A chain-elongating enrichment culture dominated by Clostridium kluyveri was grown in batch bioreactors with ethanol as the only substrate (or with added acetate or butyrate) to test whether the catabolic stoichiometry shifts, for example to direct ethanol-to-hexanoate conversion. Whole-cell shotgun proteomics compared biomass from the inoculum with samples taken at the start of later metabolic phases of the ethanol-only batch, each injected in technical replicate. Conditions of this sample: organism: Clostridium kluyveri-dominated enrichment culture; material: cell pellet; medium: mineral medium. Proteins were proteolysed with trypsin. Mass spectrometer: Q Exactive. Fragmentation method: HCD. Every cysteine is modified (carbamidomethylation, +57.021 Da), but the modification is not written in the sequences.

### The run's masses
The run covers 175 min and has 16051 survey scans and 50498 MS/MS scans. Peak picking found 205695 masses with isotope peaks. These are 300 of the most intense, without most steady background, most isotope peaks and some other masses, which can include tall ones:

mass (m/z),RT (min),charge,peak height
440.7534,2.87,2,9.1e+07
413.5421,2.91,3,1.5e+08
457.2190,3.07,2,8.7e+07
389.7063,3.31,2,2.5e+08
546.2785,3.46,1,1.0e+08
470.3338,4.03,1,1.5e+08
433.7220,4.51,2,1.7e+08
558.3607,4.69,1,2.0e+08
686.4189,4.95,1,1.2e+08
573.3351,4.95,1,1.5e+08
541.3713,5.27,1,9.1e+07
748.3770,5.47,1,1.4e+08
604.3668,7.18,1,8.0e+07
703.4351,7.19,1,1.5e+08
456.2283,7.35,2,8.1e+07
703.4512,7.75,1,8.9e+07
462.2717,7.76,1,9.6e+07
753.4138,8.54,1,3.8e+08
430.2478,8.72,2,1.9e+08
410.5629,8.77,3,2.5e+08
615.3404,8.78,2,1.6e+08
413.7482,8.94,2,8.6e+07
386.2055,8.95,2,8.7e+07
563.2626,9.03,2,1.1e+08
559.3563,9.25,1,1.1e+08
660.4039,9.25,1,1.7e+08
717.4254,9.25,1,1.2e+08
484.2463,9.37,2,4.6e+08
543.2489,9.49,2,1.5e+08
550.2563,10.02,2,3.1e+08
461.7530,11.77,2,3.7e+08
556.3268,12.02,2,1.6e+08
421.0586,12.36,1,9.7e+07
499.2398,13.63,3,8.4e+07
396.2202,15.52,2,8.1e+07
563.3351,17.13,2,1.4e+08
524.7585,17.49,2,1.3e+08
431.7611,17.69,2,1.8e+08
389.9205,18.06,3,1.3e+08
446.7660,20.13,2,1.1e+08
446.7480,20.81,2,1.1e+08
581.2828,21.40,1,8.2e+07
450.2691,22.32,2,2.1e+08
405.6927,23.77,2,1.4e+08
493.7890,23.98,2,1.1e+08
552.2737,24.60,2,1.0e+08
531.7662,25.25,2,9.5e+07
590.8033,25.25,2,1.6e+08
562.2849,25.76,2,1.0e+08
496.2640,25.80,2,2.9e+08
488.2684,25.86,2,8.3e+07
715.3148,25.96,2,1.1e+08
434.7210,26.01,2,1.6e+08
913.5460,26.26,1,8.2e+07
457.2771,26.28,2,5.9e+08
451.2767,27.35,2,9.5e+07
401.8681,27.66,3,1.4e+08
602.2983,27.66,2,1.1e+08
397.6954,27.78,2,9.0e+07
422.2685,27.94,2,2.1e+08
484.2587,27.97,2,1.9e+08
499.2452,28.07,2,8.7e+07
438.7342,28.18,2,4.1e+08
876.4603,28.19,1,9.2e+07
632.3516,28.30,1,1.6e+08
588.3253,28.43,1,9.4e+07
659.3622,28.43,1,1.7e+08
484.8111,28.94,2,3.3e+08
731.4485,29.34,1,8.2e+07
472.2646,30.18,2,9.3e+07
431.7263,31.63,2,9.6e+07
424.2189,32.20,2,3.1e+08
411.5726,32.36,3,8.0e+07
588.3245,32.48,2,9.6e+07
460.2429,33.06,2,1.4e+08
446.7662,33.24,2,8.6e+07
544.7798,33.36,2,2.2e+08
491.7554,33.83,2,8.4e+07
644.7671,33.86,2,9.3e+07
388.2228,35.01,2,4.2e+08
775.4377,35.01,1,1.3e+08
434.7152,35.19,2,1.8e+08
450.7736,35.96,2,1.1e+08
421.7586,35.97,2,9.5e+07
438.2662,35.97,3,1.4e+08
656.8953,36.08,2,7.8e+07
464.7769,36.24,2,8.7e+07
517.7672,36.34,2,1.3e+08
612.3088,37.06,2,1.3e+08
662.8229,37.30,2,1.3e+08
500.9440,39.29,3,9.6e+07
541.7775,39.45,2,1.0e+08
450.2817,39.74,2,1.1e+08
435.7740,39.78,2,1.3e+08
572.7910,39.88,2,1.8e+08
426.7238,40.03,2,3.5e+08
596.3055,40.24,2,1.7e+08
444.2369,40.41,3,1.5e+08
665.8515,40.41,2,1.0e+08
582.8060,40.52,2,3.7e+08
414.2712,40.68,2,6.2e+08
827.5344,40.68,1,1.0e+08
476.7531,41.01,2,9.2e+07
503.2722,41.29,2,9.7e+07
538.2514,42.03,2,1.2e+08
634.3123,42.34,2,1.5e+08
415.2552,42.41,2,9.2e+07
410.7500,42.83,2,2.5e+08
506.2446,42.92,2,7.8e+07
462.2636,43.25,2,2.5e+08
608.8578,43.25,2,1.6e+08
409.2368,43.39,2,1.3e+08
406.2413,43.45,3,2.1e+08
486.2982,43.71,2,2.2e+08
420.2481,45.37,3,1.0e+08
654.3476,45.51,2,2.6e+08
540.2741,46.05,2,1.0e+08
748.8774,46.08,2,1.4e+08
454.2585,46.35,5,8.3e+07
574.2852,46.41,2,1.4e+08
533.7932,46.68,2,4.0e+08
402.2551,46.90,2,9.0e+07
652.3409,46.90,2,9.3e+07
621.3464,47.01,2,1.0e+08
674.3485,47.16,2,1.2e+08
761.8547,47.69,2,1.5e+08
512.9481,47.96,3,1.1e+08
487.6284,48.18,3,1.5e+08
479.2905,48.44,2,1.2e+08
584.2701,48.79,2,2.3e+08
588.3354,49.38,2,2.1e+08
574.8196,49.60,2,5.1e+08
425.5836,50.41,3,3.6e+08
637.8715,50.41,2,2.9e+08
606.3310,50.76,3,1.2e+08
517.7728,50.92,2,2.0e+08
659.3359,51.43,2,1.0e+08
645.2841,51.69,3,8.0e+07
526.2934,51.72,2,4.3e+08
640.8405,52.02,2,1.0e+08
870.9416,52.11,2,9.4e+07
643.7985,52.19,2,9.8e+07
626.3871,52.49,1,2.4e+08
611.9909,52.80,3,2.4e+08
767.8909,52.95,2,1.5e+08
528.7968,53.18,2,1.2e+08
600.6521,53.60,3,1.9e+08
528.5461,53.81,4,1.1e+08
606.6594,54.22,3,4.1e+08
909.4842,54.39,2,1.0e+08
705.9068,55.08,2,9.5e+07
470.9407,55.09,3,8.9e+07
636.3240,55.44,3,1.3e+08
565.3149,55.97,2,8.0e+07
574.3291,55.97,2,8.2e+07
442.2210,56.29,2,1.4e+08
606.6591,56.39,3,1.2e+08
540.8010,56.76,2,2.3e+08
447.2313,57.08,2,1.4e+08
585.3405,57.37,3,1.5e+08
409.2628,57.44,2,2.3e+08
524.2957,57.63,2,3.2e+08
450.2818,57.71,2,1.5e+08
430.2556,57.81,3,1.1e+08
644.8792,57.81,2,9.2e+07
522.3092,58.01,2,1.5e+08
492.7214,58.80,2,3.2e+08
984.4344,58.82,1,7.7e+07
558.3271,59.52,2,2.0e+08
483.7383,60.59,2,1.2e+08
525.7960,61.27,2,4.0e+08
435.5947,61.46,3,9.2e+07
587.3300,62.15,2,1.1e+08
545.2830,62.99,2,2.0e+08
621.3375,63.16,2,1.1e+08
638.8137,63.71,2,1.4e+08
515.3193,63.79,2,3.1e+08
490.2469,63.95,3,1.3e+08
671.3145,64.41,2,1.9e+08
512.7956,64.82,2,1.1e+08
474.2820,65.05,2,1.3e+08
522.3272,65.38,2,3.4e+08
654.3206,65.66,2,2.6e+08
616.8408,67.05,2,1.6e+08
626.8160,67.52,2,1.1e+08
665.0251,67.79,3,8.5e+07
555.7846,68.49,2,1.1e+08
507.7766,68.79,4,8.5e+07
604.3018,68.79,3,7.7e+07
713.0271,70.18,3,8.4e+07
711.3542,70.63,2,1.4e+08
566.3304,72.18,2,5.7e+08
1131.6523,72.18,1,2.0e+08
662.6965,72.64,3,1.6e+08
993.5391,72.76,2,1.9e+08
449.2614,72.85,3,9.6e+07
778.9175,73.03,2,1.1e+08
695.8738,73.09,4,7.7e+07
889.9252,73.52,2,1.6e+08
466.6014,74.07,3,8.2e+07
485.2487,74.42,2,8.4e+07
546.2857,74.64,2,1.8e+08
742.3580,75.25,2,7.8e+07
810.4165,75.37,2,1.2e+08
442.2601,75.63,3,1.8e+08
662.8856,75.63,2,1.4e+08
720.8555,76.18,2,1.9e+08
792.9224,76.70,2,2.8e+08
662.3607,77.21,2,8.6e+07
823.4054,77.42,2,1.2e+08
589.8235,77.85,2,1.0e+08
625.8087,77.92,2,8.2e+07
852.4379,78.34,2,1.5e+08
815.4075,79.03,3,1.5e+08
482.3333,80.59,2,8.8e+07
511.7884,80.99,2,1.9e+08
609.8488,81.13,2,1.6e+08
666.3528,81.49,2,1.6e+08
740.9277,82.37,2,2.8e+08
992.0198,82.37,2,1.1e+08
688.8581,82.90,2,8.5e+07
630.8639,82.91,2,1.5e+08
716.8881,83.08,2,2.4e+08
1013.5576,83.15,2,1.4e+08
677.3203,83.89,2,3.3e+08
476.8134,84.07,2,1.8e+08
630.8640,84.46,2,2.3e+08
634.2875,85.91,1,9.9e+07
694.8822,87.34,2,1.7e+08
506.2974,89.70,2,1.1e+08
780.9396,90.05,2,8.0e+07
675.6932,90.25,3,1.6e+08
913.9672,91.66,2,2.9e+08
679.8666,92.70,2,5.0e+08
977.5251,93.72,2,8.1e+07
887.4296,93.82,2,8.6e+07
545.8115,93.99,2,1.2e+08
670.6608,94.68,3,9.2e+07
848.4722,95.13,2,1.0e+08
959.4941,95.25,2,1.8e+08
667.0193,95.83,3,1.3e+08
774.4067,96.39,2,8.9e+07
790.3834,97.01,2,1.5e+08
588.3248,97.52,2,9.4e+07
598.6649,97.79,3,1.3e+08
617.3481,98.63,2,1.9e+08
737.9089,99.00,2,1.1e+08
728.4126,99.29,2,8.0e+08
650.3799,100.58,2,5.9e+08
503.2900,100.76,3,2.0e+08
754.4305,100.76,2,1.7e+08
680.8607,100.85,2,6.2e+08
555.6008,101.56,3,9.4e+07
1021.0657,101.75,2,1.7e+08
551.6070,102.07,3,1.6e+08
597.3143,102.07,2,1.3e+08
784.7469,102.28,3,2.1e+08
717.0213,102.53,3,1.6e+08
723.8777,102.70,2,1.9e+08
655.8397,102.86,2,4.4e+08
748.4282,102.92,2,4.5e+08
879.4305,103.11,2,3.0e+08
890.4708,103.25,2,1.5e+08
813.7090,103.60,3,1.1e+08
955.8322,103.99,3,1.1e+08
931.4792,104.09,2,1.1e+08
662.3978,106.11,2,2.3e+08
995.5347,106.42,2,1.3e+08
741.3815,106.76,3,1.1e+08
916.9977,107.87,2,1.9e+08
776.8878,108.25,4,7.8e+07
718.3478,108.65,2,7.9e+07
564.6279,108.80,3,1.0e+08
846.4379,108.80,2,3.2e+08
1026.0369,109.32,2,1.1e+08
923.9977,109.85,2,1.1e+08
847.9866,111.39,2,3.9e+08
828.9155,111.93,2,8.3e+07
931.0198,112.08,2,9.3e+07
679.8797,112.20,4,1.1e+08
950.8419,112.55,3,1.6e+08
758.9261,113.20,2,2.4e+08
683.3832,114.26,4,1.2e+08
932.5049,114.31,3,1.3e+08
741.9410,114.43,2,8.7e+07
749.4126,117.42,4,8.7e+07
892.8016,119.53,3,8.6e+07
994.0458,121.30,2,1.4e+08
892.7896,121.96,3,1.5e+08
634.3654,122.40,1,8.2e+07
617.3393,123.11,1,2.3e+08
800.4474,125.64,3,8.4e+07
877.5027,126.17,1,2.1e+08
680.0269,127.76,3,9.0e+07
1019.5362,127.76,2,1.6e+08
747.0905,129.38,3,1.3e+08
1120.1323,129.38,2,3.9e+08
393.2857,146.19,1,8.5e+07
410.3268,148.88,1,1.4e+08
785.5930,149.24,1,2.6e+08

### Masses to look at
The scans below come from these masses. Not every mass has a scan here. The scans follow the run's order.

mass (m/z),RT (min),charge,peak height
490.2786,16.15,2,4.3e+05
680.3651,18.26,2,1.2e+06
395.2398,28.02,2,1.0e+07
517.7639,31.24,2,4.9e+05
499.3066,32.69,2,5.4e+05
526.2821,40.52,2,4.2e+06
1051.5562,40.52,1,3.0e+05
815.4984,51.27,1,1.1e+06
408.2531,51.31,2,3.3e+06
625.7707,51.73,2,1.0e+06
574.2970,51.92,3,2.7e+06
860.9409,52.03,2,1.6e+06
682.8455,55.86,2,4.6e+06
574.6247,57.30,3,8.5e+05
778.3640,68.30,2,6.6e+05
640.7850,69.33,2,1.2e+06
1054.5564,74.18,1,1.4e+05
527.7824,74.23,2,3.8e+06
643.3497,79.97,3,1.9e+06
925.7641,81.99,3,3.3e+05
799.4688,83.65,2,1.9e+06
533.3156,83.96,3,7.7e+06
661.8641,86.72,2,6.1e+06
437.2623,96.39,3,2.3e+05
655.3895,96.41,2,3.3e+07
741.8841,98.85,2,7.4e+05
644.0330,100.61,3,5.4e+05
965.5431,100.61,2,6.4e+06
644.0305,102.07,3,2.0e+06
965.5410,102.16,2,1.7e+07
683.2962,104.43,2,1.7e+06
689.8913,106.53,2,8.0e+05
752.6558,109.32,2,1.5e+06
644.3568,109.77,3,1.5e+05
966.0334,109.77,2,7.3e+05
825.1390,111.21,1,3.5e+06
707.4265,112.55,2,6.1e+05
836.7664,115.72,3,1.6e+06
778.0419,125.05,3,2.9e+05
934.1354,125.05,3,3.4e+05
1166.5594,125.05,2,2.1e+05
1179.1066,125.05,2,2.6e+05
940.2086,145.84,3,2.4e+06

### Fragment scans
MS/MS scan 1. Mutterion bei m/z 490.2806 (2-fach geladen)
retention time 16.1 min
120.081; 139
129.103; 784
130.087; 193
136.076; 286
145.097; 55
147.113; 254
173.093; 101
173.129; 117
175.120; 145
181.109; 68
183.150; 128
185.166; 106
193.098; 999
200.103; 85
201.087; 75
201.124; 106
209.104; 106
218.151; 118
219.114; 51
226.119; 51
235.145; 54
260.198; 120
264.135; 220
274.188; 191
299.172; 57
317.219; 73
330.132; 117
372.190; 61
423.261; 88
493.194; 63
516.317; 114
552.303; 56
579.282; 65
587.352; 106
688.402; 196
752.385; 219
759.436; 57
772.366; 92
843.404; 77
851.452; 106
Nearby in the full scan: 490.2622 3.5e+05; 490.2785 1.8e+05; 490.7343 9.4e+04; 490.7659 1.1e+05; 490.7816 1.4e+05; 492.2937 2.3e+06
Plausible peptides:
#1 KVAEEYLK (fairly high, 90%)
Fragment ions: y1-H2O 129.10, imm Y 136.08, y1 147.11, y6 752.39, y1-NH3 130.09, y2 260.20, internal AEE 330.13, y7 851.45, y3 423.26, internal AEEY 493.19, y4 552.30

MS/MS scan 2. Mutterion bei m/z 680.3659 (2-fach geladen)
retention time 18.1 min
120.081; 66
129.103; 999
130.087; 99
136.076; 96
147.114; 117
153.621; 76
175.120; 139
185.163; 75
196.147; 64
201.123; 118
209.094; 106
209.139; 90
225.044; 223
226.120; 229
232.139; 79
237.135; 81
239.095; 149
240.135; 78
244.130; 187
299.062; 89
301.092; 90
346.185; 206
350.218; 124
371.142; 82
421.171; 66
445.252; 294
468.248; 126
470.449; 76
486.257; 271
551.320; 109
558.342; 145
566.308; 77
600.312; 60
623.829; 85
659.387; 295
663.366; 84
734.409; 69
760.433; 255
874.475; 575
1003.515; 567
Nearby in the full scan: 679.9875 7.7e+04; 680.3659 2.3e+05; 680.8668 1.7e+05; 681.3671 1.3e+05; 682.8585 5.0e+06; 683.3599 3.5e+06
Plausible peptides:
#1 IDKENTTIVNGR (high, 99%)
Fragment ions: y8 874.48, y9 1003.52, y6 659.39, y4 445.25, b4 486.26, y7 760.43, y3 346.19, internal DK 244.13, y5 558.34, y1 175.12, b4-H2O 468.25, a2 201.12, y11 2+ 623.83, y2 232.14, y10 2+ 566.31

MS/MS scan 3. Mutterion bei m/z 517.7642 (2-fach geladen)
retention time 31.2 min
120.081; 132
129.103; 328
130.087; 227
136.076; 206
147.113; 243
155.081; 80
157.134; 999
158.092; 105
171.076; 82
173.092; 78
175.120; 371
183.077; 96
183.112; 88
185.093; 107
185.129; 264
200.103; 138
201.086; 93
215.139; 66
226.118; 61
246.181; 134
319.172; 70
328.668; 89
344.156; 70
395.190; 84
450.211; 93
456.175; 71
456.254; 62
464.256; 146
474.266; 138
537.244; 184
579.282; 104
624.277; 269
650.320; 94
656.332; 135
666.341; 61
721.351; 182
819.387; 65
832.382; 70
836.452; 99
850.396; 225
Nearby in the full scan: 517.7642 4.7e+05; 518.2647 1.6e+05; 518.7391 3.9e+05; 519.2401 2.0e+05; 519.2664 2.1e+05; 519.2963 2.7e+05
Plausible peptides:
#1 AIEAADSMVK (high, 99%)
Fragment ions: a2 157.13, y1-H2O 129.10, b2 185.13, y1 147.11, y1-NH3 130.09, y8 850.40, y7 721.35, y4 464.26, y2 246.18, y5 579.28, internal EA-H2O 183.08, y6 650.32, internal EA 201.09, internal EA-CO 173.09, y8-H2O 832.38, b5 456.25

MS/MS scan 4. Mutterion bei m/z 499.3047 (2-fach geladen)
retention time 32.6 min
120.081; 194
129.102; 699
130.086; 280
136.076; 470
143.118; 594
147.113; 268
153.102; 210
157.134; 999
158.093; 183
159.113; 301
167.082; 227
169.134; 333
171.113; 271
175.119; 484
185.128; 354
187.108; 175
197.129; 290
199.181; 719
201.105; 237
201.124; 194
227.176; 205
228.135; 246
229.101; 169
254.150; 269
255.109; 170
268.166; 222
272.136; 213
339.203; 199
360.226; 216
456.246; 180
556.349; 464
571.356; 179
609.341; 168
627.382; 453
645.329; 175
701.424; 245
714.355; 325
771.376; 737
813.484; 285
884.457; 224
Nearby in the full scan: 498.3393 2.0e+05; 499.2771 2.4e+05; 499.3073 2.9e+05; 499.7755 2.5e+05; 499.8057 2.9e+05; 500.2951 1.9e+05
Plausible peptides:
#1 ALSVAPVAAAK (high, 99%)
Fragment ions: a2 157.13, y1-H2O 129.10, y6 556.35, y7 627.38, b2 185.13, y9 813.48, y1-NH3 130.09, b3-H2O 254.15, y1 147.11, internal VAP 268.17, y4 360.23, internal APVA 339.20, y2-NH3 201.12

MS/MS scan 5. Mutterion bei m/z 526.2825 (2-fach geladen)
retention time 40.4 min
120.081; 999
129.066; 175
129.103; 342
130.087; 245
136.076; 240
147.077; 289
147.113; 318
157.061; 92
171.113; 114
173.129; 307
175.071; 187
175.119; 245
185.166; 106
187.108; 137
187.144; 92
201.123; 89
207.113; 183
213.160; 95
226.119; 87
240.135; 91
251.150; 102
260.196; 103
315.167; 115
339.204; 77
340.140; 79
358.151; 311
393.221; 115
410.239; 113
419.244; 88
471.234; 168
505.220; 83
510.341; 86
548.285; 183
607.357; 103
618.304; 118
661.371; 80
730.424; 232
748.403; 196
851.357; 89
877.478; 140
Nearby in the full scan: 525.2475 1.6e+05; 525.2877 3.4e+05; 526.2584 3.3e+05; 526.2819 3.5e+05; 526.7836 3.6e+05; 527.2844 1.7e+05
Plausible peptides:
#1 SSFGYHIIK (high, 99%)
Fragment ions: imm F 120.08, y1-H2O 129.10, y1 147.11, internal GYH 358.15, a2 147.08, y1-NH3 130.09, imm Y 136.08, y6 730.42, b2 175.07, internal GYHI 471.23, y7 877.48, y2 260.20, internal HI 251.15, b2-H2O 157.06, y4 510.34, internal FGYH 505.22, b6 2+ 340.14

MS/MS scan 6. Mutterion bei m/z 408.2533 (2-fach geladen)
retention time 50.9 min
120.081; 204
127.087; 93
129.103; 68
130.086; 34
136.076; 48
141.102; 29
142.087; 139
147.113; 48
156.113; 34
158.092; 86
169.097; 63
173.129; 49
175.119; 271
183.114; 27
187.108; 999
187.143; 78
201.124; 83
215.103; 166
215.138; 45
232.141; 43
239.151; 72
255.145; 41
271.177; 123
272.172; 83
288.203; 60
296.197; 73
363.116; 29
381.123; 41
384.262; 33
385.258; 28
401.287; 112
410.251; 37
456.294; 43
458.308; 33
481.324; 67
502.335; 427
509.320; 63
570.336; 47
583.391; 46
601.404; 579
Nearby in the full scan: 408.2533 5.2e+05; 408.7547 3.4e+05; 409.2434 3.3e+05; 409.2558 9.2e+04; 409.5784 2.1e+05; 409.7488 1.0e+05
Plausible peptides:
#1 DVVTILR (high, 98%)
Fragment ions: a2 187.11, y5 601.40, y4 502.34, y1 175.12, b2 215.10, y2-NH3 271.18, y3 401.29, y1-NH3 158.09, internal VT 201.12, internal TI-CO 187.14, y2 288.20, internal VT-CO 173.13, y5-H2O 583.39, internal TI 215.14, y3-NH3 384.26, internal VT-H2O 183.11

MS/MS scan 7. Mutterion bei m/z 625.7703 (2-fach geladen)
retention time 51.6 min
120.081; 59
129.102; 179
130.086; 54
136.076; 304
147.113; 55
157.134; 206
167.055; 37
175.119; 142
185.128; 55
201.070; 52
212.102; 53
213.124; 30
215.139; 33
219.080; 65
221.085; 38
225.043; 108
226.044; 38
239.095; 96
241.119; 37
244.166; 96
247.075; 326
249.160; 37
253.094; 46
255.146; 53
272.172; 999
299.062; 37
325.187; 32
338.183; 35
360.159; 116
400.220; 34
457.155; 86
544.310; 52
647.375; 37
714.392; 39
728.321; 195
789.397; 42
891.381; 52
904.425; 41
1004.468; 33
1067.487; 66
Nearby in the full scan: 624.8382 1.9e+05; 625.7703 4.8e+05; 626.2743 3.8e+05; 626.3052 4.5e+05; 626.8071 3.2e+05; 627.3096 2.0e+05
Plausible peptides:
#1 MDIYPEDDPR (high, 99%)
Fragment ions: y2 272.17, b2 247.08, imm Y 136.08, y6 728.32, y1 175.12, b3 360.16, internal PEDD 457.16, a2 219.08, y2-NH3 255.15, y7 891.38, y8 1004.47

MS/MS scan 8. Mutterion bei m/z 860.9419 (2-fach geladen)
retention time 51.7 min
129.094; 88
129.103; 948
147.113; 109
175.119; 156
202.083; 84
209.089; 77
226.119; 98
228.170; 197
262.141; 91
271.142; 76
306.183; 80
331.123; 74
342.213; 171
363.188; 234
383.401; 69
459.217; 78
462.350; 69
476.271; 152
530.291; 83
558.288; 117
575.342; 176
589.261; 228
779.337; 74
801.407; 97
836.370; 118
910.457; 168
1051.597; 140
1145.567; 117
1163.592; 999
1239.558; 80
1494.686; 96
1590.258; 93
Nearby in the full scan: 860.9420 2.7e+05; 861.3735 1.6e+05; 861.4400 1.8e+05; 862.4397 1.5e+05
Plausible peptides:
#1 VKNSEPGVGYDVLTDK (high, 99%)
Fragment ions: y11 1163.59, y1-H2O 129.10, y3 363.19, internal PGVGYD 589.26, b2 228.17, y5 575.34, b3 342.21, y8 910.46, y4 476.27, b5 558.29, y11-H2O 1145.57, y1 147.11, y2 262.14, internal NS 202.08, a5 530.29, internal KNSE 459.22, internal NSE 331.12

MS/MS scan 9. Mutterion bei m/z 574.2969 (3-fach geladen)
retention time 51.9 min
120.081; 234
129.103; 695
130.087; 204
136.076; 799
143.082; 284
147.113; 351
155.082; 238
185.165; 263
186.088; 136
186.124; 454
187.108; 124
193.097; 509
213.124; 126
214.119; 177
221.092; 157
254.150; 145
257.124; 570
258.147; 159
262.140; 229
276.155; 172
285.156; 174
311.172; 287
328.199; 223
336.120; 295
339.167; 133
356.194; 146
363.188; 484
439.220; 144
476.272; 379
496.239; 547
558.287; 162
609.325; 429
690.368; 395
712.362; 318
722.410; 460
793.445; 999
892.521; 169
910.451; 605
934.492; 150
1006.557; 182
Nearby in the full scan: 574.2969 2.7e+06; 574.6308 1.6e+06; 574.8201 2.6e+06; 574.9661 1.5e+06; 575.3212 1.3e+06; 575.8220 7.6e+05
Same neutral mass as scan 8, at another charge and at about the same time. Recurring here: that scan's b5, y1, y2, y3, y4 and y8.
Plausible peptides:
#1 VKNSEPGVGYDVLTDK (high, 99%)
Fragment ions: imm Y 136.08, y1-H2O 129.10, y8 910.45, y3 363.19, y6 690.37, y4 476.27, y1 147.11, b7 712.36, internal GYD 336.12, internal PGVG 311.17, y2 262.14, y1-NH3 130.09, internal GVG 214.12, b5 558.29, internal PGV 254.15
Probable co-eluting peptide: AANVALIGYEK/2 at m/z 574.82, with b2 143.08, b3 257.12, y2 276.16, b4 356.19, y3 439.22, y4 496.24, y5 609.33, y6 722.41, y7 793.45, y9 1006.56

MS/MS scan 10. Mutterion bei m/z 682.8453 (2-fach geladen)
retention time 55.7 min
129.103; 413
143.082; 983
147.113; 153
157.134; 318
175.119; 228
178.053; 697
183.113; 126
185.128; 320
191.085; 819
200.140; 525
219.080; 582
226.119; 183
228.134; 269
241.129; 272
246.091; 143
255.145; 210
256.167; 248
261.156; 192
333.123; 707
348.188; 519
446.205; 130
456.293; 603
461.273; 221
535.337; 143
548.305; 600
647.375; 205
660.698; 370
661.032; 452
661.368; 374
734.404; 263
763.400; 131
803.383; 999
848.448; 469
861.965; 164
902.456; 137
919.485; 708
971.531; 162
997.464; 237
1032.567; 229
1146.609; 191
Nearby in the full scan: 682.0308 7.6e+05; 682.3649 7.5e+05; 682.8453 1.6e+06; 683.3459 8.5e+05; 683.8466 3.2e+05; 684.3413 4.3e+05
Plausible peptides:
#1 SMNLANSVSLSNK (high, 99%)
Fragment ions: a2 191.09, y9 919.49, b3 333.12, y5 548.31, b2 219.08, internal NL-CO 200.14, y3 348.19, y8 848.45, y1-H2O 129.10, internal LA 185.13, internal LA-CO 157.13, internal NL 228.13, y7 734.40, y10 1032.57, y4 461.27, y6 647.38, y2 261.16, y11 1146.61, y1 147.11, internal MN 246.09, y9-NH3 902.46, b4 446.21

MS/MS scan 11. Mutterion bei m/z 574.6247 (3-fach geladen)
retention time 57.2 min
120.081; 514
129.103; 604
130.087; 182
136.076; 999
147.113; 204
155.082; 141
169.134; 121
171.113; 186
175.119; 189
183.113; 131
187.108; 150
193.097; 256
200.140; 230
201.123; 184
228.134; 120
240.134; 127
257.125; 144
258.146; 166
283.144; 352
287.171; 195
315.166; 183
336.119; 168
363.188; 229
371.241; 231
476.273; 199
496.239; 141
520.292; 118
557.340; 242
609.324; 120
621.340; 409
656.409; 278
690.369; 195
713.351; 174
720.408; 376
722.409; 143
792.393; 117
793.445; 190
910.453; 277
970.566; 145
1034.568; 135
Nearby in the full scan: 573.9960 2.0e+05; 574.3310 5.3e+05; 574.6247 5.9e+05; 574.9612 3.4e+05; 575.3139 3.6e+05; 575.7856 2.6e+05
Relative to scan 8, the neutral mass is about 0.98 Da heavier. The peaks in common include scan 8's y1, y3, y4 and y8.
Plausible peptides:
#1 VKN(+0.98)SEPGVGYDVLTDK (medium, 80%)
#2 none of these (very low, 20%)
Fragment ions: imm Y 136.08, y1-H2O 129.10, y8 910.45, y3 363.19, y1 147.11, y4 476.27, y6 690.37, y1-NH3 130.09, b7 713.35, internal GYD 336.12

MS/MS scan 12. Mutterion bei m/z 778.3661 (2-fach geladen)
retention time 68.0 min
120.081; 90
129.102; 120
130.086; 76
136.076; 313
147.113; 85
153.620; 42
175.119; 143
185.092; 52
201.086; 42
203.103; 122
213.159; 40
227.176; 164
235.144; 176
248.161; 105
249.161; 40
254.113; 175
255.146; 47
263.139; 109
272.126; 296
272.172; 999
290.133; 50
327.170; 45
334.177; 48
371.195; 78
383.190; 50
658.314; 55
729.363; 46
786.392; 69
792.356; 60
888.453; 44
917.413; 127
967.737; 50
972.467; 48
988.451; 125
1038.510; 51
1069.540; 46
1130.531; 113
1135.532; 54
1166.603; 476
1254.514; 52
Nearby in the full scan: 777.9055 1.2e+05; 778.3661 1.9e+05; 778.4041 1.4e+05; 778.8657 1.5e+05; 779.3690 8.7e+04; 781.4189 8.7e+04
Plausible peptides:
#1 YVASFAGMAPSSDPR (high, 99%)
Fragment ions: y2 272.17, imm Y 136.08, internal PSS 272.13, a2 235.14, internal PSS-H2O 254.11, y1 175.12, y9 917.41, y10 988.45, b2 263.14, imm F 120.08, y6 658.31, internal PS 185.09, b3 334.18, y2-NH3 255.15

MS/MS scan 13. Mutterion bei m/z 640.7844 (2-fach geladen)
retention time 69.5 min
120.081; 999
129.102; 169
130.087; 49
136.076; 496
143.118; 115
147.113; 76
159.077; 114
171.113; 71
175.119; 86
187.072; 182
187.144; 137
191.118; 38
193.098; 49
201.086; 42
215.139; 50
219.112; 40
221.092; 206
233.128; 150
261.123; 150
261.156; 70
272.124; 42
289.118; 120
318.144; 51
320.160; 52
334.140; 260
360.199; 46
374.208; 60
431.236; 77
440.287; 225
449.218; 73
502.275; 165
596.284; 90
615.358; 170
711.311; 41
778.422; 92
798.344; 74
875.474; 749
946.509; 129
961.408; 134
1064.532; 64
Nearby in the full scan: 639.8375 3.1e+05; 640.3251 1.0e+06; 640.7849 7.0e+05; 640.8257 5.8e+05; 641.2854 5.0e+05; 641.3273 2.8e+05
Plausible peptides:
#1 YGVYSDFGMNK (high, 99%)
Fragment ions: imm F 120.08, imm Y 136.08, b2 221.09, y1-H2O 129.10, y8 961.41, y5 596.28, y1 147.11, y7 798.34, y4 449.22, y2 261.16, b3 320.16, y1-NH3 130.09, a2 193.10, y6 711.31

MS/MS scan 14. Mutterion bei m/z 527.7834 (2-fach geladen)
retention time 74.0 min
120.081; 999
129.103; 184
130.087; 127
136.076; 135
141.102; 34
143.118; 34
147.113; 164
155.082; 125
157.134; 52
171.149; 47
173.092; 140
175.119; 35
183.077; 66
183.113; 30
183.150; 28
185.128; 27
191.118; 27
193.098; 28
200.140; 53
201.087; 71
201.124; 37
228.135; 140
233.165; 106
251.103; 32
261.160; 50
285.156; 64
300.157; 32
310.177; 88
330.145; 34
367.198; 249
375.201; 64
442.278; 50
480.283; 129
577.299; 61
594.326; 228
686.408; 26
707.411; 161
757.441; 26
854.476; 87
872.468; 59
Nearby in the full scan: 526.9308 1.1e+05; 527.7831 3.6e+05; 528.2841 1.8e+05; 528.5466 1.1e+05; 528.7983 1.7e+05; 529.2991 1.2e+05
Plausible peptides:
#1 EAFLNIGYK (high, 99%)
Fragment ions: imm F 120.08, y3 367.20, y5 594.33, y1-H2O 129.10, y1 147.11, y6 707.41, a2 173.09, internal LN 228.14, imm Y 136.08, y4 480.28, y1-NH3 130.09, internal FL-CO 233.17, y2 310.18, y7 854.48, b2 201.09, b2-H2O 183.08, internal NIG 285.16, internal FLN 375.20, y5-NH3 577.30, internal LN-CO 200.14, internal FL 261.16, b3-H2O 330.15

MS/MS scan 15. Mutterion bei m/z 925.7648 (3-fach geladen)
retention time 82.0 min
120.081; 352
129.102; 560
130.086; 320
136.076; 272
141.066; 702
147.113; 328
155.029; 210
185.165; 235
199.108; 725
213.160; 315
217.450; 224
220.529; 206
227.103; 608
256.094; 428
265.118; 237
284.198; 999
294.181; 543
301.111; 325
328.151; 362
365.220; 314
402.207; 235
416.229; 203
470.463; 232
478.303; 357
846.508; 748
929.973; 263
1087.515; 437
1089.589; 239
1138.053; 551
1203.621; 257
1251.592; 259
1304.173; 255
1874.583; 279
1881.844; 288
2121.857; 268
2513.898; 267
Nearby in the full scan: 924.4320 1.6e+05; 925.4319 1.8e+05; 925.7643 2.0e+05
Plausible peptides:
#1 GTDPETGEETDRPADDNQPLSALAFK isolated at M+1 (fairly high, 90%)
Fragment ions: y8 846.51, internal PE-CO 199.11, b2-H2O 141.07, internal PE 227.10, y1-H2O 129.10, y21 2+ 1138.05, y2 294.18, y20 2+ 1087.52, b3-H2O 256.09, internal PET 328.15, y4 478.30, imm F 120.08, y1 147.11, y1-NH3 130.09, y3 365.22, b20-NH3 2121.86, y17 2+ 929.97, y11 1203.62

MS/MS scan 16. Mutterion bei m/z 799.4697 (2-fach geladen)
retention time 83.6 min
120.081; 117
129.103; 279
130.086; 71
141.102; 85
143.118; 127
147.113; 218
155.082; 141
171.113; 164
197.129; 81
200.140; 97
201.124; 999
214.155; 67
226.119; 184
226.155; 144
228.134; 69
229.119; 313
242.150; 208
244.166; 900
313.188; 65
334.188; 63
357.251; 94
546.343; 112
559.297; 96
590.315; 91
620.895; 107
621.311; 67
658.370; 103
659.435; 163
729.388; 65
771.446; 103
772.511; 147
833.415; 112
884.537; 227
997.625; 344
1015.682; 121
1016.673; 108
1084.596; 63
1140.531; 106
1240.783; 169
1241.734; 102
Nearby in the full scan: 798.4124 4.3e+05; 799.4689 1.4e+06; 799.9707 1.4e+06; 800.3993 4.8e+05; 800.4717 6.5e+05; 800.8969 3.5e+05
Plausible peptides:
#1 DIEPGAPVHVLIIPK (fairly high, 90%)
Fragment ions: a2 201.12, y2 244.17, b2 229.12, y1-H2O 129.10, y1 147.11, internal PGA 226.12, y12 1240.78, y2-H2O 226.16, internal PG 155.08, y9 1015.68, internal PVHVL 546.34, y12 2+ 620.90, internal PGAPVH 559.30, y3 357.25, internal PV 197.13, y1-NH3 130.09, internal PVH 334.19
Probable co-eluting peptide: VAAAFGSYGWSGEAVK/2 at m/z 800.39, with b2 171.11, b3 242.15, b4 313.19, y6 590.32, y8 833.42, y11 1140.53

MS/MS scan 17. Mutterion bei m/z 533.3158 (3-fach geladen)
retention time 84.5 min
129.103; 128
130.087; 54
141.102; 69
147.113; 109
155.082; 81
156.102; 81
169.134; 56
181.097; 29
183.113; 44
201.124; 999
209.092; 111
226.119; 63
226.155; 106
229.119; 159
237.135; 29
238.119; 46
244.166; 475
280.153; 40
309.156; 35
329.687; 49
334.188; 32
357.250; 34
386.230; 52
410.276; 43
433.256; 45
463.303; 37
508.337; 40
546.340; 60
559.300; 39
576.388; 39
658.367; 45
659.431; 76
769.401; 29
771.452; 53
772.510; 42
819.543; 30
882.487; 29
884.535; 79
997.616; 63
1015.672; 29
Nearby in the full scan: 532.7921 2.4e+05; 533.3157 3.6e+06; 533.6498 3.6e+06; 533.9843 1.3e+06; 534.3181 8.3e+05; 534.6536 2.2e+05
Same neutral mass as scan 16, at another charge. Recurring here: scan 16's b2, y1, y2, y3 and y9.
Plausible peptides:
#1 DIEPGAPVHVLIIPK (fairly high, 90%)
Fragment ions: a2 201.12, y2 244.17, b2 229.12, y1-H2O 129.10, y1 147.11, y2-H2O 226.16, internal PG 155.08, internal PGA 226.12, internal PVHVL 546.34, y1-NH3 130.09, internal PVHV 433.26, y7 2+ 410.28, y9 2+ 508.34, internal PGAPVH 559.30, internal HVLI 463.30, y3 357.25, internal PVH 334.19, y7 819.54, y9 1015.67, internal VH 237.14

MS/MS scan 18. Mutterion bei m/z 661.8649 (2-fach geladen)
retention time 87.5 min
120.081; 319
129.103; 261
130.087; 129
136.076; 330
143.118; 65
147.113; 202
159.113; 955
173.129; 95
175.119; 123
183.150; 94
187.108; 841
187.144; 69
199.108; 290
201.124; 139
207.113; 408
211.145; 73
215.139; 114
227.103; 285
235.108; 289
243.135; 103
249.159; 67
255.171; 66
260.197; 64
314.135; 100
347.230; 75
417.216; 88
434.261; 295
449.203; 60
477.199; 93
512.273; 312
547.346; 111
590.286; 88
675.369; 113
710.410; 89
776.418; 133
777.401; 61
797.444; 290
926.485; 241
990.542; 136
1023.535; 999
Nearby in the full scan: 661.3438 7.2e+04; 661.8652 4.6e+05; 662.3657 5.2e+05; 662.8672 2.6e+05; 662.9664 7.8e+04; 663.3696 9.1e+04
Plausible peptides:
#1 SVIPESYISSLK (high, 99%)
Fragment ions: y9 1023.54, a2 159.11, b2 187.11, imm Y 136.08, y9 2+ 512.27, y4 434.26, y7 797.44, internal PE-CO 199.11, internal PE 227.10, y1-H2O 129.10, y8 926.49, y1 147.11, internal IS 201.12, y1-NH3 130.09, y5 547.35, internal PES 314.14, internal IS-CO 173.13, internal IP-CO 183.15, internal PESY 477.20, y6 710.41, internal PESYI 590.29, y3 347.23, internal IP 211.15, y2 260.20

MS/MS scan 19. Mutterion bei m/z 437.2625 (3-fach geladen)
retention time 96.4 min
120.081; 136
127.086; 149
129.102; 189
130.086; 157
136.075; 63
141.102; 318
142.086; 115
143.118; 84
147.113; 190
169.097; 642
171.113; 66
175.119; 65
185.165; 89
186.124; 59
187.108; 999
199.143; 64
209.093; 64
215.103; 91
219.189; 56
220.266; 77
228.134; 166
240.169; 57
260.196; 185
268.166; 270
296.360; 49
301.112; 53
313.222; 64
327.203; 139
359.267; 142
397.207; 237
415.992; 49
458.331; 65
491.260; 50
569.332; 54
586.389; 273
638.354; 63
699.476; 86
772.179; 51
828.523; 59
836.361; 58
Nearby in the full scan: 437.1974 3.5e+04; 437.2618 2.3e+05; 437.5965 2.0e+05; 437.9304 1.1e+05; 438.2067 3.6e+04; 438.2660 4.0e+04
Plausible peptides:
#1 DVPAVELGAVVIK (high, 99%)
Fragment ions: a2 187.11, y6 586.39, internal VPA 268.17, internal PAVE 397.21, y1 147.11, y1-H2O 129.10, y2 260.20, internal GAV 228.13, y1-NH3 130.09, y3 359.27, internal GAVV 327.20, b2 215.10, y7 699.48, y4 458.33, y8 828.52

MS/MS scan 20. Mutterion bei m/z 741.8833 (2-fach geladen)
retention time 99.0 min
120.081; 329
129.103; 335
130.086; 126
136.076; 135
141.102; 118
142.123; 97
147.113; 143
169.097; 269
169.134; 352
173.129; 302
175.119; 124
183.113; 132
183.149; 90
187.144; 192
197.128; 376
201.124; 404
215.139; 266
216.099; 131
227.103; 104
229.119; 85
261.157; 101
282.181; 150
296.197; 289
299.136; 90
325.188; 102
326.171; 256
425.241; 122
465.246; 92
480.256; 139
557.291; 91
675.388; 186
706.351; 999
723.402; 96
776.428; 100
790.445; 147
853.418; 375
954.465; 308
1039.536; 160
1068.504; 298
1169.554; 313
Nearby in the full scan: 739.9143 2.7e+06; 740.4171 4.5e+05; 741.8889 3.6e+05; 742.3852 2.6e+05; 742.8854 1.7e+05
Plausible peptides:
#1 LSLTNTFPEFTGR (high, 99%)
Fragment ions: y6 706.35, b2 201.12, internal LT-H2O 197.13, y7 853.42, imm F 120.08, y10 1169.55, y8 954.47, a2 173.13, y9 1068.50, b3-H2O 296.20, internal LT 215.14, internal LT-CO 187.14, y4 480.26, b2-H2O 183.11, internal TN 216.10, y1 175.12, internal PE 227.10

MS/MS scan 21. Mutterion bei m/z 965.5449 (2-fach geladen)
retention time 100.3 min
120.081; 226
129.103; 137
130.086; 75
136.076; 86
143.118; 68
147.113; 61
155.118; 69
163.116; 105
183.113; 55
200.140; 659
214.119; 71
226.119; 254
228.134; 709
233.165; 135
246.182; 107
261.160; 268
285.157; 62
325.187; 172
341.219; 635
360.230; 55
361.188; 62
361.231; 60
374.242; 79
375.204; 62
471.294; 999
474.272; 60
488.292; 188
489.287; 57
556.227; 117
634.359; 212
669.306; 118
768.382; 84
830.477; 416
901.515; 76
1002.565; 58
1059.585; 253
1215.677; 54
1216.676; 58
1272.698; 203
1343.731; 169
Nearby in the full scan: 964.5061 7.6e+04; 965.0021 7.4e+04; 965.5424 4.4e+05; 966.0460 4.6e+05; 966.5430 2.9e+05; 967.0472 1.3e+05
Plausible peptides:
#1 NIIFVAGGVGTAPVYPQVK (high, 99%)
Fragment ions: y4 471.29, b2 228.13, a2 200.14, b3 341.22, y7 830.48, internal IF 261.16, internal PQ 226.12, y10 1059.59, imm F 120.08, y5 634.36, y13 1272.70, b4 488.29, internal PQV 325.19, y14 1343.73, y1-H2O 129.10, internal IF-CO 233.17, y2 246.18, imm Y 136.08, y3 374.24, y8 901.52, y1-NH3 130.09, internal GGV 214.12, internal VAGG 285.16, internal FVAG 375.20, y1 147.11, y9 1002.57, y12 isotope 1216.68, internal IFV 360.23, y12 1215.68

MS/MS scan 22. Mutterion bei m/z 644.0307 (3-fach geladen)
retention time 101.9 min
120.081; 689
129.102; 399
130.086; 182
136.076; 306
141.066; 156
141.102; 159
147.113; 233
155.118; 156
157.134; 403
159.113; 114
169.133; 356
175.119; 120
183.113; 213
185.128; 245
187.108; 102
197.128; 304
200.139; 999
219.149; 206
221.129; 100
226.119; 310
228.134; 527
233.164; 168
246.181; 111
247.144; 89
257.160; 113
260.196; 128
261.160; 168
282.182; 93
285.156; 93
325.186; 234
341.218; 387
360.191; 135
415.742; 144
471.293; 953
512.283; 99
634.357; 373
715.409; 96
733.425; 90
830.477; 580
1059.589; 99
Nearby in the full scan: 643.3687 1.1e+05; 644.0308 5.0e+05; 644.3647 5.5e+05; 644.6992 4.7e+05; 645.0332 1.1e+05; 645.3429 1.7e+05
Same neutral mass as scan 21, at another charge, but 2 min later. The peaks in common include that scan's b2, b3, y1, y2, y4, y5, y7 and y10.
Plausible peptides:
#1 NIIFVAGGVGTAPVYPQVK (high, 99%)
Fragment ions: a2 200.14, y4 471.29, imm F 120.08, y7 830.48, b2 228.13, y1-H2O 129.10, b3 341.22, y5 634.36, internal PV-CO 169.13, internal PQ 226.12, imm Y 136.08, internal PV 197.13, internal PQV 325.19, y1 147.11, internal FV-CO 219.15, y1-NH3 130.09, internal IF 261.16, internal IF-CO 233.16, y7 2+ 415.74, internal PVY 360.19, y2 246.18, y10 1059.59, b7 715.41, internal VAGG 285.16, y6 733.43, internal FV 247.14

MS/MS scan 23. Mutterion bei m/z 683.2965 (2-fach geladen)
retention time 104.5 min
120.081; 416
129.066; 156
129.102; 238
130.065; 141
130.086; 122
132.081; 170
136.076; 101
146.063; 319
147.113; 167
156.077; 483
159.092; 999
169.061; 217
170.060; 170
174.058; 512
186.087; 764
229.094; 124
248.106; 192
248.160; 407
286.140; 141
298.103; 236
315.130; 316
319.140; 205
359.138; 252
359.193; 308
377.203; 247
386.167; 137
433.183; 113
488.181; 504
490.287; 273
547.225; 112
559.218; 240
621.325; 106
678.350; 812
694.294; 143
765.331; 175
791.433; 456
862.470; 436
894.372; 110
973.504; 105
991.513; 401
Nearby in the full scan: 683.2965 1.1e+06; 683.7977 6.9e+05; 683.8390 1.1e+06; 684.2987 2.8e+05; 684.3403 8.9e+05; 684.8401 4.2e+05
Plausible peptides:
#1 DGLWEAFNNYH (high, 99%)
Fragment ions: imm W 159.09, y1 156.08, imm F 120.08, y2 319.14, y6 765.33, y5 694.29, b3 286.14, y3 433.18, y4 547.23, y7 894.37, imm Y 136.08

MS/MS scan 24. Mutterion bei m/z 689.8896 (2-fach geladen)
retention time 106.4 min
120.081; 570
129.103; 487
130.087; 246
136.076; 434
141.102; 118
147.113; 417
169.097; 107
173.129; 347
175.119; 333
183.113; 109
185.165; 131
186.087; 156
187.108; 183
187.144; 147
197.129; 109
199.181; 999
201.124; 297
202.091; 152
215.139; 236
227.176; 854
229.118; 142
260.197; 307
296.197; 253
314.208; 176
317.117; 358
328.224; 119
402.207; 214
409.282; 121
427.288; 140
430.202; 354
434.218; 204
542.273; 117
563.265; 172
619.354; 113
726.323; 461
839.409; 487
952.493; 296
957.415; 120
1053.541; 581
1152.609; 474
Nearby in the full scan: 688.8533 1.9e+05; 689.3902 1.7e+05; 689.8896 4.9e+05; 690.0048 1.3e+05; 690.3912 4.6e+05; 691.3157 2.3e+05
Plausible peptides:
#1 ILVTLLYEMQR (high, 99%)
Fragment ions: a2 199.18, b2 227.18, y8 1053.54, y6 839.41, y9 1152.61, y5 726.32, imm Y 136.08, internal VT-CO 173.13, y1 175.12, internal VT 201.12, y7 952.49, internal LVT-H2O 296.20, internal TL 215.14, y3 434.22, internal LVT 314.21, y4 563.27, internal TL-CO 187.14, b4 427.29, b4-H2O 409.28, internal TLL 328.22, internal VT-H2O 183.11, internal TL-H2O 197.13

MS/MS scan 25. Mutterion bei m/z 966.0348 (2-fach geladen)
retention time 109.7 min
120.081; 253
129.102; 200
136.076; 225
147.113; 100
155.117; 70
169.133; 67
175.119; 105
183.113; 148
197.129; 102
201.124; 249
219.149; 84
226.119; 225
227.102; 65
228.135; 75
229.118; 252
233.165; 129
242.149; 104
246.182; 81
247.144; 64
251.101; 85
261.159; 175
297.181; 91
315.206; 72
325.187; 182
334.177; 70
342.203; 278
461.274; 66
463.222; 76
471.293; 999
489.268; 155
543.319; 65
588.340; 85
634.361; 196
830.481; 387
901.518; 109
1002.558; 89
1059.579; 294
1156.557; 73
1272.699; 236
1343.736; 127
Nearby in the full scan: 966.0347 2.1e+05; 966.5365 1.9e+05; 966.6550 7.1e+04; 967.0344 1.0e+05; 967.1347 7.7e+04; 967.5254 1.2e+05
Compared with scan 21, the neutral mass is about 0.98 Da heavier. The peaks in common include scan 21's y4, y5, y7, y8, y9, y10, y13 and y14. Shifted by that mass: scan 21's b2 to 229.12, b3 to 342.20, b4 to 489.27.
Plausible peptides:
#1 N(+0.98)IIFVAGGVGTAPVYPQVK (high, 98%)
Fragment ions: y4 471.29, y7 830.48, y10 1059.58, b3 342.20, imm F 120.08, b2 229.12, a2 201.12, y13 1272.70, imm Y 136.08, internal PQ 226.12, y1-H2O 129.10, y5 634.36, internal PQV 325.19, internal IF 261.16, b4 489.27, internal IF-CO 233.17, y14 1343.74, y8 901.52, internal PV 197.13, y1 147.11, y9 1002.56, b5 588.34, internal FV-CO 219.15, y2 246.18, internal QV 228.14, internal PV-CO 169.13, a4 461.27, internal FV 247.14

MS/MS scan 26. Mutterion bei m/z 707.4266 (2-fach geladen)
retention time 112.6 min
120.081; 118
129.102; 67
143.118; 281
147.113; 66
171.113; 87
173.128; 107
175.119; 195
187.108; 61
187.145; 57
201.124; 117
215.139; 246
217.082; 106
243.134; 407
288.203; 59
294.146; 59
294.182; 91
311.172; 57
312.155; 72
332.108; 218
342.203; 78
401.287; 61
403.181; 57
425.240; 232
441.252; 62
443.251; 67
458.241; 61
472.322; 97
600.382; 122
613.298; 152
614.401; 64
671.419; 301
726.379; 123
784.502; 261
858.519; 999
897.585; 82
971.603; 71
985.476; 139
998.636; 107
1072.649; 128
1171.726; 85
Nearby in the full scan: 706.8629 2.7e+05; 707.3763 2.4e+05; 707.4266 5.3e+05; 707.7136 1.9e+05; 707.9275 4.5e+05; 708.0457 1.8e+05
Plausible peptides:
#1 IEVTIPFGGVILR (high, 99%)
Fragment ions: y8 858.52, b2 243.13, a2 215.14, b4-H2O 425.24, y1 175.12, y10 1072.65, imm F 120.08, internal VT 201.12, internal VT-CO 173.13, y11 1171.73, b3 342.20, y9 971.60, b4 443.25, y6 614.40, y3 401.29, internal PFGGV 458.24, y2 288.20
Probable co-eluting peptide: GITGVCVLGDFFK/2 at m/z 706.86, with y1 147.11, b2 171.11, y2 294.18, y3 441.25, y5 613.30, y6 726.38, y8 985.48

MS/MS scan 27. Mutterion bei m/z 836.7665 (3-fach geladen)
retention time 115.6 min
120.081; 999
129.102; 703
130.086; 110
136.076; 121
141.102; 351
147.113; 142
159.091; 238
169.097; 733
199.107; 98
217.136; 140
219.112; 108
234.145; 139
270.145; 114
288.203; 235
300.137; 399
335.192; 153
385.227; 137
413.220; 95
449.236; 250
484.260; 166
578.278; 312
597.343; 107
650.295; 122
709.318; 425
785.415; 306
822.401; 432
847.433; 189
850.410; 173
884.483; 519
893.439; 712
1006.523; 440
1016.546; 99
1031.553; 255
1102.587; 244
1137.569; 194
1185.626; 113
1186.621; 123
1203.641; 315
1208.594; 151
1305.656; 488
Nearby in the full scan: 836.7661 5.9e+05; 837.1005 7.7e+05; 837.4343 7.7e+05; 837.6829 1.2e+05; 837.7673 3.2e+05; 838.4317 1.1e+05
Plausible peptides:
#1 KLGSGNLDVFATPAMIALMENTSK (high, 99%)
Fragment ions: imm F 120.08, internal PA 169.10, y8 893.44, y1-H2O 129.10, b9 884.48, y12 1305.66, y9 1006.52, y7 822.40, y6 709.32, internal PAM 300.14, b3-H2O 2+ 141.10, b12 1203.64, y5 578.28, b8 785.42, b10 1031.55, y4 449.24, b11 1102.59, y10 1137.57, internal PAMIA 484.26, y3 335.19, y11 1208.59, y1 147.11, y2 234.15, b12-H2O isotope 1186.62, internal ATP 270.15, b12-H2O 1185.63, y1-NH3 130.09, internal FA 219.11, internal PAMIAL 597.34, internal TP 199.11, internal PAMI 413.22

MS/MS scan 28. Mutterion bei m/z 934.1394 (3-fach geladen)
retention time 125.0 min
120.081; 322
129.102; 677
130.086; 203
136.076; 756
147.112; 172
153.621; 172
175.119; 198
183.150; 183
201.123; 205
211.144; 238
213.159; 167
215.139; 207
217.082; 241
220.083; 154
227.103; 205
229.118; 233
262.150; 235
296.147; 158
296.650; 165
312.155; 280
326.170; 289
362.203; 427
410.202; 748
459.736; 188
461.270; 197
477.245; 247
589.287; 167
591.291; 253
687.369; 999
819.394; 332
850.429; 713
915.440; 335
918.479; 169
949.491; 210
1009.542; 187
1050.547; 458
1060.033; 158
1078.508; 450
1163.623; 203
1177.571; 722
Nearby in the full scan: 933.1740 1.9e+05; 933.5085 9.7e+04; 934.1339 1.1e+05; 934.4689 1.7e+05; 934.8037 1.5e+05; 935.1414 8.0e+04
Plausible peptides:
#1 KIDDTNIDYVIDTMLTVYPEVSQK (fairly high, 90%)
Fragment ions: y6 687.37, imm Y 136.08, b10 1177.57, y7 850.43, y1-H2O 129.10, y9 1050.55, b9 1078.51, y3 362.20, b8 915.44, b14 2+ 819.39, internal PEV 326.17, internal DT 217.08, internal ID 229.12, y8 949.49, internal LT 215.14, internal TV 201.12, internal PE 227.10, y1-NH3 130.09, y10 1163.62, y4 461.27, y1 147.11, internal VI 213.16, b10 2+ 589.29

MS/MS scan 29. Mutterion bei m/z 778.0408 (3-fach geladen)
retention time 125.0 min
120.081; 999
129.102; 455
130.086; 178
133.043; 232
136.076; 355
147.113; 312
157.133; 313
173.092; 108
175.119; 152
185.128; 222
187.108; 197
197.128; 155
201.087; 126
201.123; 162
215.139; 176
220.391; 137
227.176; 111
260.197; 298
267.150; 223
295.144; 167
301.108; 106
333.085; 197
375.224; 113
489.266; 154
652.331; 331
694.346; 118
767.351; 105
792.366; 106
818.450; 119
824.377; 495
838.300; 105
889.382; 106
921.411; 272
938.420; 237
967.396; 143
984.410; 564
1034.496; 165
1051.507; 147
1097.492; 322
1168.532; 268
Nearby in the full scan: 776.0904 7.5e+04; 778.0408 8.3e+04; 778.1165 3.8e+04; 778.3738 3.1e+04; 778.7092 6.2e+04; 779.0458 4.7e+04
Plausible peptides:
#1 FFENTVAEIIALCGDYNDLK (high, 99%)
Fragment ions: imm F 120.08, y8 984.41, y7 824.38, y1-H2O 129.10, imm Y 136.08, y5 652.33, y9 1097.49, internal IA-CO 157.13, y1 147.11, y2 260.20, y10 1168.53, b8 938.42, imm C(cam) 133.04, a2 267.15, internal IA 185.13, internal CGD 333.09, y1-NH3 130.09, b2 295.14, internal TV 201.12, y4 489.27, b9 1051.51, internal AE 201.09, y3 375.22, internal II 227.18, internal AE-CO 173.09, y6 767.35

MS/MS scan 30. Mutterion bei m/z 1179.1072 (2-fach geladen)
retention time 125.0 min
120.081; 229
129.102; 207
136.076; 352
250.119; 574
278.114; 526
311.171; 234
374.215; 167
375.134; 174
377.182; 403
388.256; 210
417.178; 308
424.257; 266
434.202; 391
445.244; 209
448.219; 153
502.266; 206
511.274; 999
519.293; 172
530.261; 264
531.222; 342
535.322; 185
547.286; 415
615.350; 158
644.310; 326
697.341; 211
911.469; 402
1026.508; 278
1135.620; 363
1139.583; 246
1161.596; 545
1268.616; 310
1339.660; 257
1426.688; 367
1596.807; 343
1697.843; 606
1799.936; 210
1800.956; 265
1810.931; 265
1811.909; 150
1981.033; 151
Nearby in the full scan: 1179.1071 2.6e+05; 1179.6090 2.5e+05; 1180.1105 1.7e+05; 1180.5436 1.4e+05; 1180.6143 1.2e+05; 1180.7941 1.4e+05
Plausible peptides: no reliable match

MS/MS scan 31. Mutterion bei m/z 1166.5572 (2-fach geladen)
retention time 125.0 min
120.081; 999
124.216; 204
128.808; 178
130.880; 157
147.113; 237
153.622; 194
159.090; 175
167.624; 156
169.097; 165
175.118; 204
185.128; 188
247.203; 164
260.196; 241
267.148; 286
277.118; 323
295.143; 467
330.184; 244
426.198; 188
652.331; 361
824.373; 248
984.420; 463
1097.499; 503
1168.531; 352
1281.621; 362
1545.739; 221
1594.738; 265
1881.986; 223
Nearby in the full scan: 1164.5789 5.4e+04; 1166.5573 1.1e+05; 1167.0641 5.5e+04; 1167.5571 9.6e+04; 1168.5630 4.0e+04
The same neutral mass as scan 29, at another charge and at about the same time. Recurring here: that scan's b2, y1, y2, y5, y7, y8, y9 and y10.
Plausible peptides:
#1 FFENTVAEIIALCGDYNDLK (fairly high, 90%)
Fragment ions: imm F 120.08, y9 1097.50, b2 295.14, y8 984.42, y11 1281.62, y5 652.33, y10 1168.53, internal FE 277.12, a2 267.15, y7 824.37, y2 260.20, y1 147.11, internal IA 185.13

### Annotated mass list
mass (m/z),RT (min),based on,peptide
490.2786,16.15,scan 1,KVAEEYLK
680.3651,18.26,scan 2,IDKENTTIVNGR
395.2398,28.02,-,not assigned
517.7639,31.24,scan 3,AIEAADSMVK
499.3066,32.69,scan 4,ALSVAPVAAAK
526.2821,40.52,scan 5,SSFGYHIIK
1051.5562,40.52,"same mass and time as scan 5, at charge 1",SSFGYHIIK
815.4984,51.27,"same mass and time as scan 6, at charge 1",DVVTILR
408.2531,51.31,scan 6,DVVTILR
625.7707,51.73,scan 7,MDIYPEDDPR
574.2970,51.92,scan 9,VKNSEPGVGYDVLTDK
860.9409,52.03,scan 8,VKNSEPGVGYDVLTDK
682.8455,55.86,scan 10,SMNLANSVSLSNK
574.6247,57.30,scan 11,VKN(+0.98)SEPGVGYDVLTDK (uncertain)
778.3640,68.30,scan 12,YVASFAGMAPSSDPR
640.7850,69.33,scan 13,YGVYSDFGMNK
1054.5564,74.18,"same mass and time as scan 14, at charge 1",EAFLNIGYK
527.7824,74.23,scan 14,EAFLNIGYK
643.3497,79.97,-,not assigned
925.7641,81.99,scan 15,GTDPETGEETDRPADDNQPLSALAFK isolated at M+1
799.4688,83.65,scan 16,DIEPGAPVHVLIIPK
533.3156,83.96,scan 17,DIEPGAPVHVLIIPK
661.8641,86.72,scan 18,SVIPESYISSLK
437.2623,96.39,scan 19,DVPAVELGAVVIK
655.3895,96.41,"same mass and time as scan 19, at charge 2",DVPAVELGAVVIK
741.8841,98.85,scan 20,LSLTNTFPEFTGR
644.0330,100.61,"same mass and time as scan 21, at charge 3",NIIFVAGGVGTAPVYPQVK
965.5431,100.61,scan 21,NIIFVAGGVGTAPVYPQVK
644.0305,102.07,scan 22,NIIFVAGGVGTAPVYPQVK
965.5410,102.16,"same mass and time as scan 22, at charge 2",NIIFVAGGVGTAPVYPQVK
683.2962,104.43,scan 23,DGLWEAFNNYH
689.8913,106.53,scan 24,ILVTLLYEMQR
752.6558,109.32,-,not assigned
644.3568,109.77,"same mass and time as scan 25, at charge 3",N(+0.98)IIFVAGGVGTAPVYPQVK
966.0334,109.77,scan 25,N(+0.98)IIFVAGGVGTAPVYPQVK
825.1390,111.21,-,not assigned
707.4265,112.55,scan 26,IEVTIPFGGVILR
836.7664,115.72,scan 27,KLGSGNLDVFATPAMIALMENTSK
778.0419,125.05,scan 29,FFENTVAEIIALCGDYNDLK
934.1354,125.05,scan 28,KIDDTNIDYVIDTMLTVYPEVSQK
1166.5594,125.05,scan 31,FFENTVAEIIALCGDYNDLK
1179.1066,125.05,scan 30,not assigned
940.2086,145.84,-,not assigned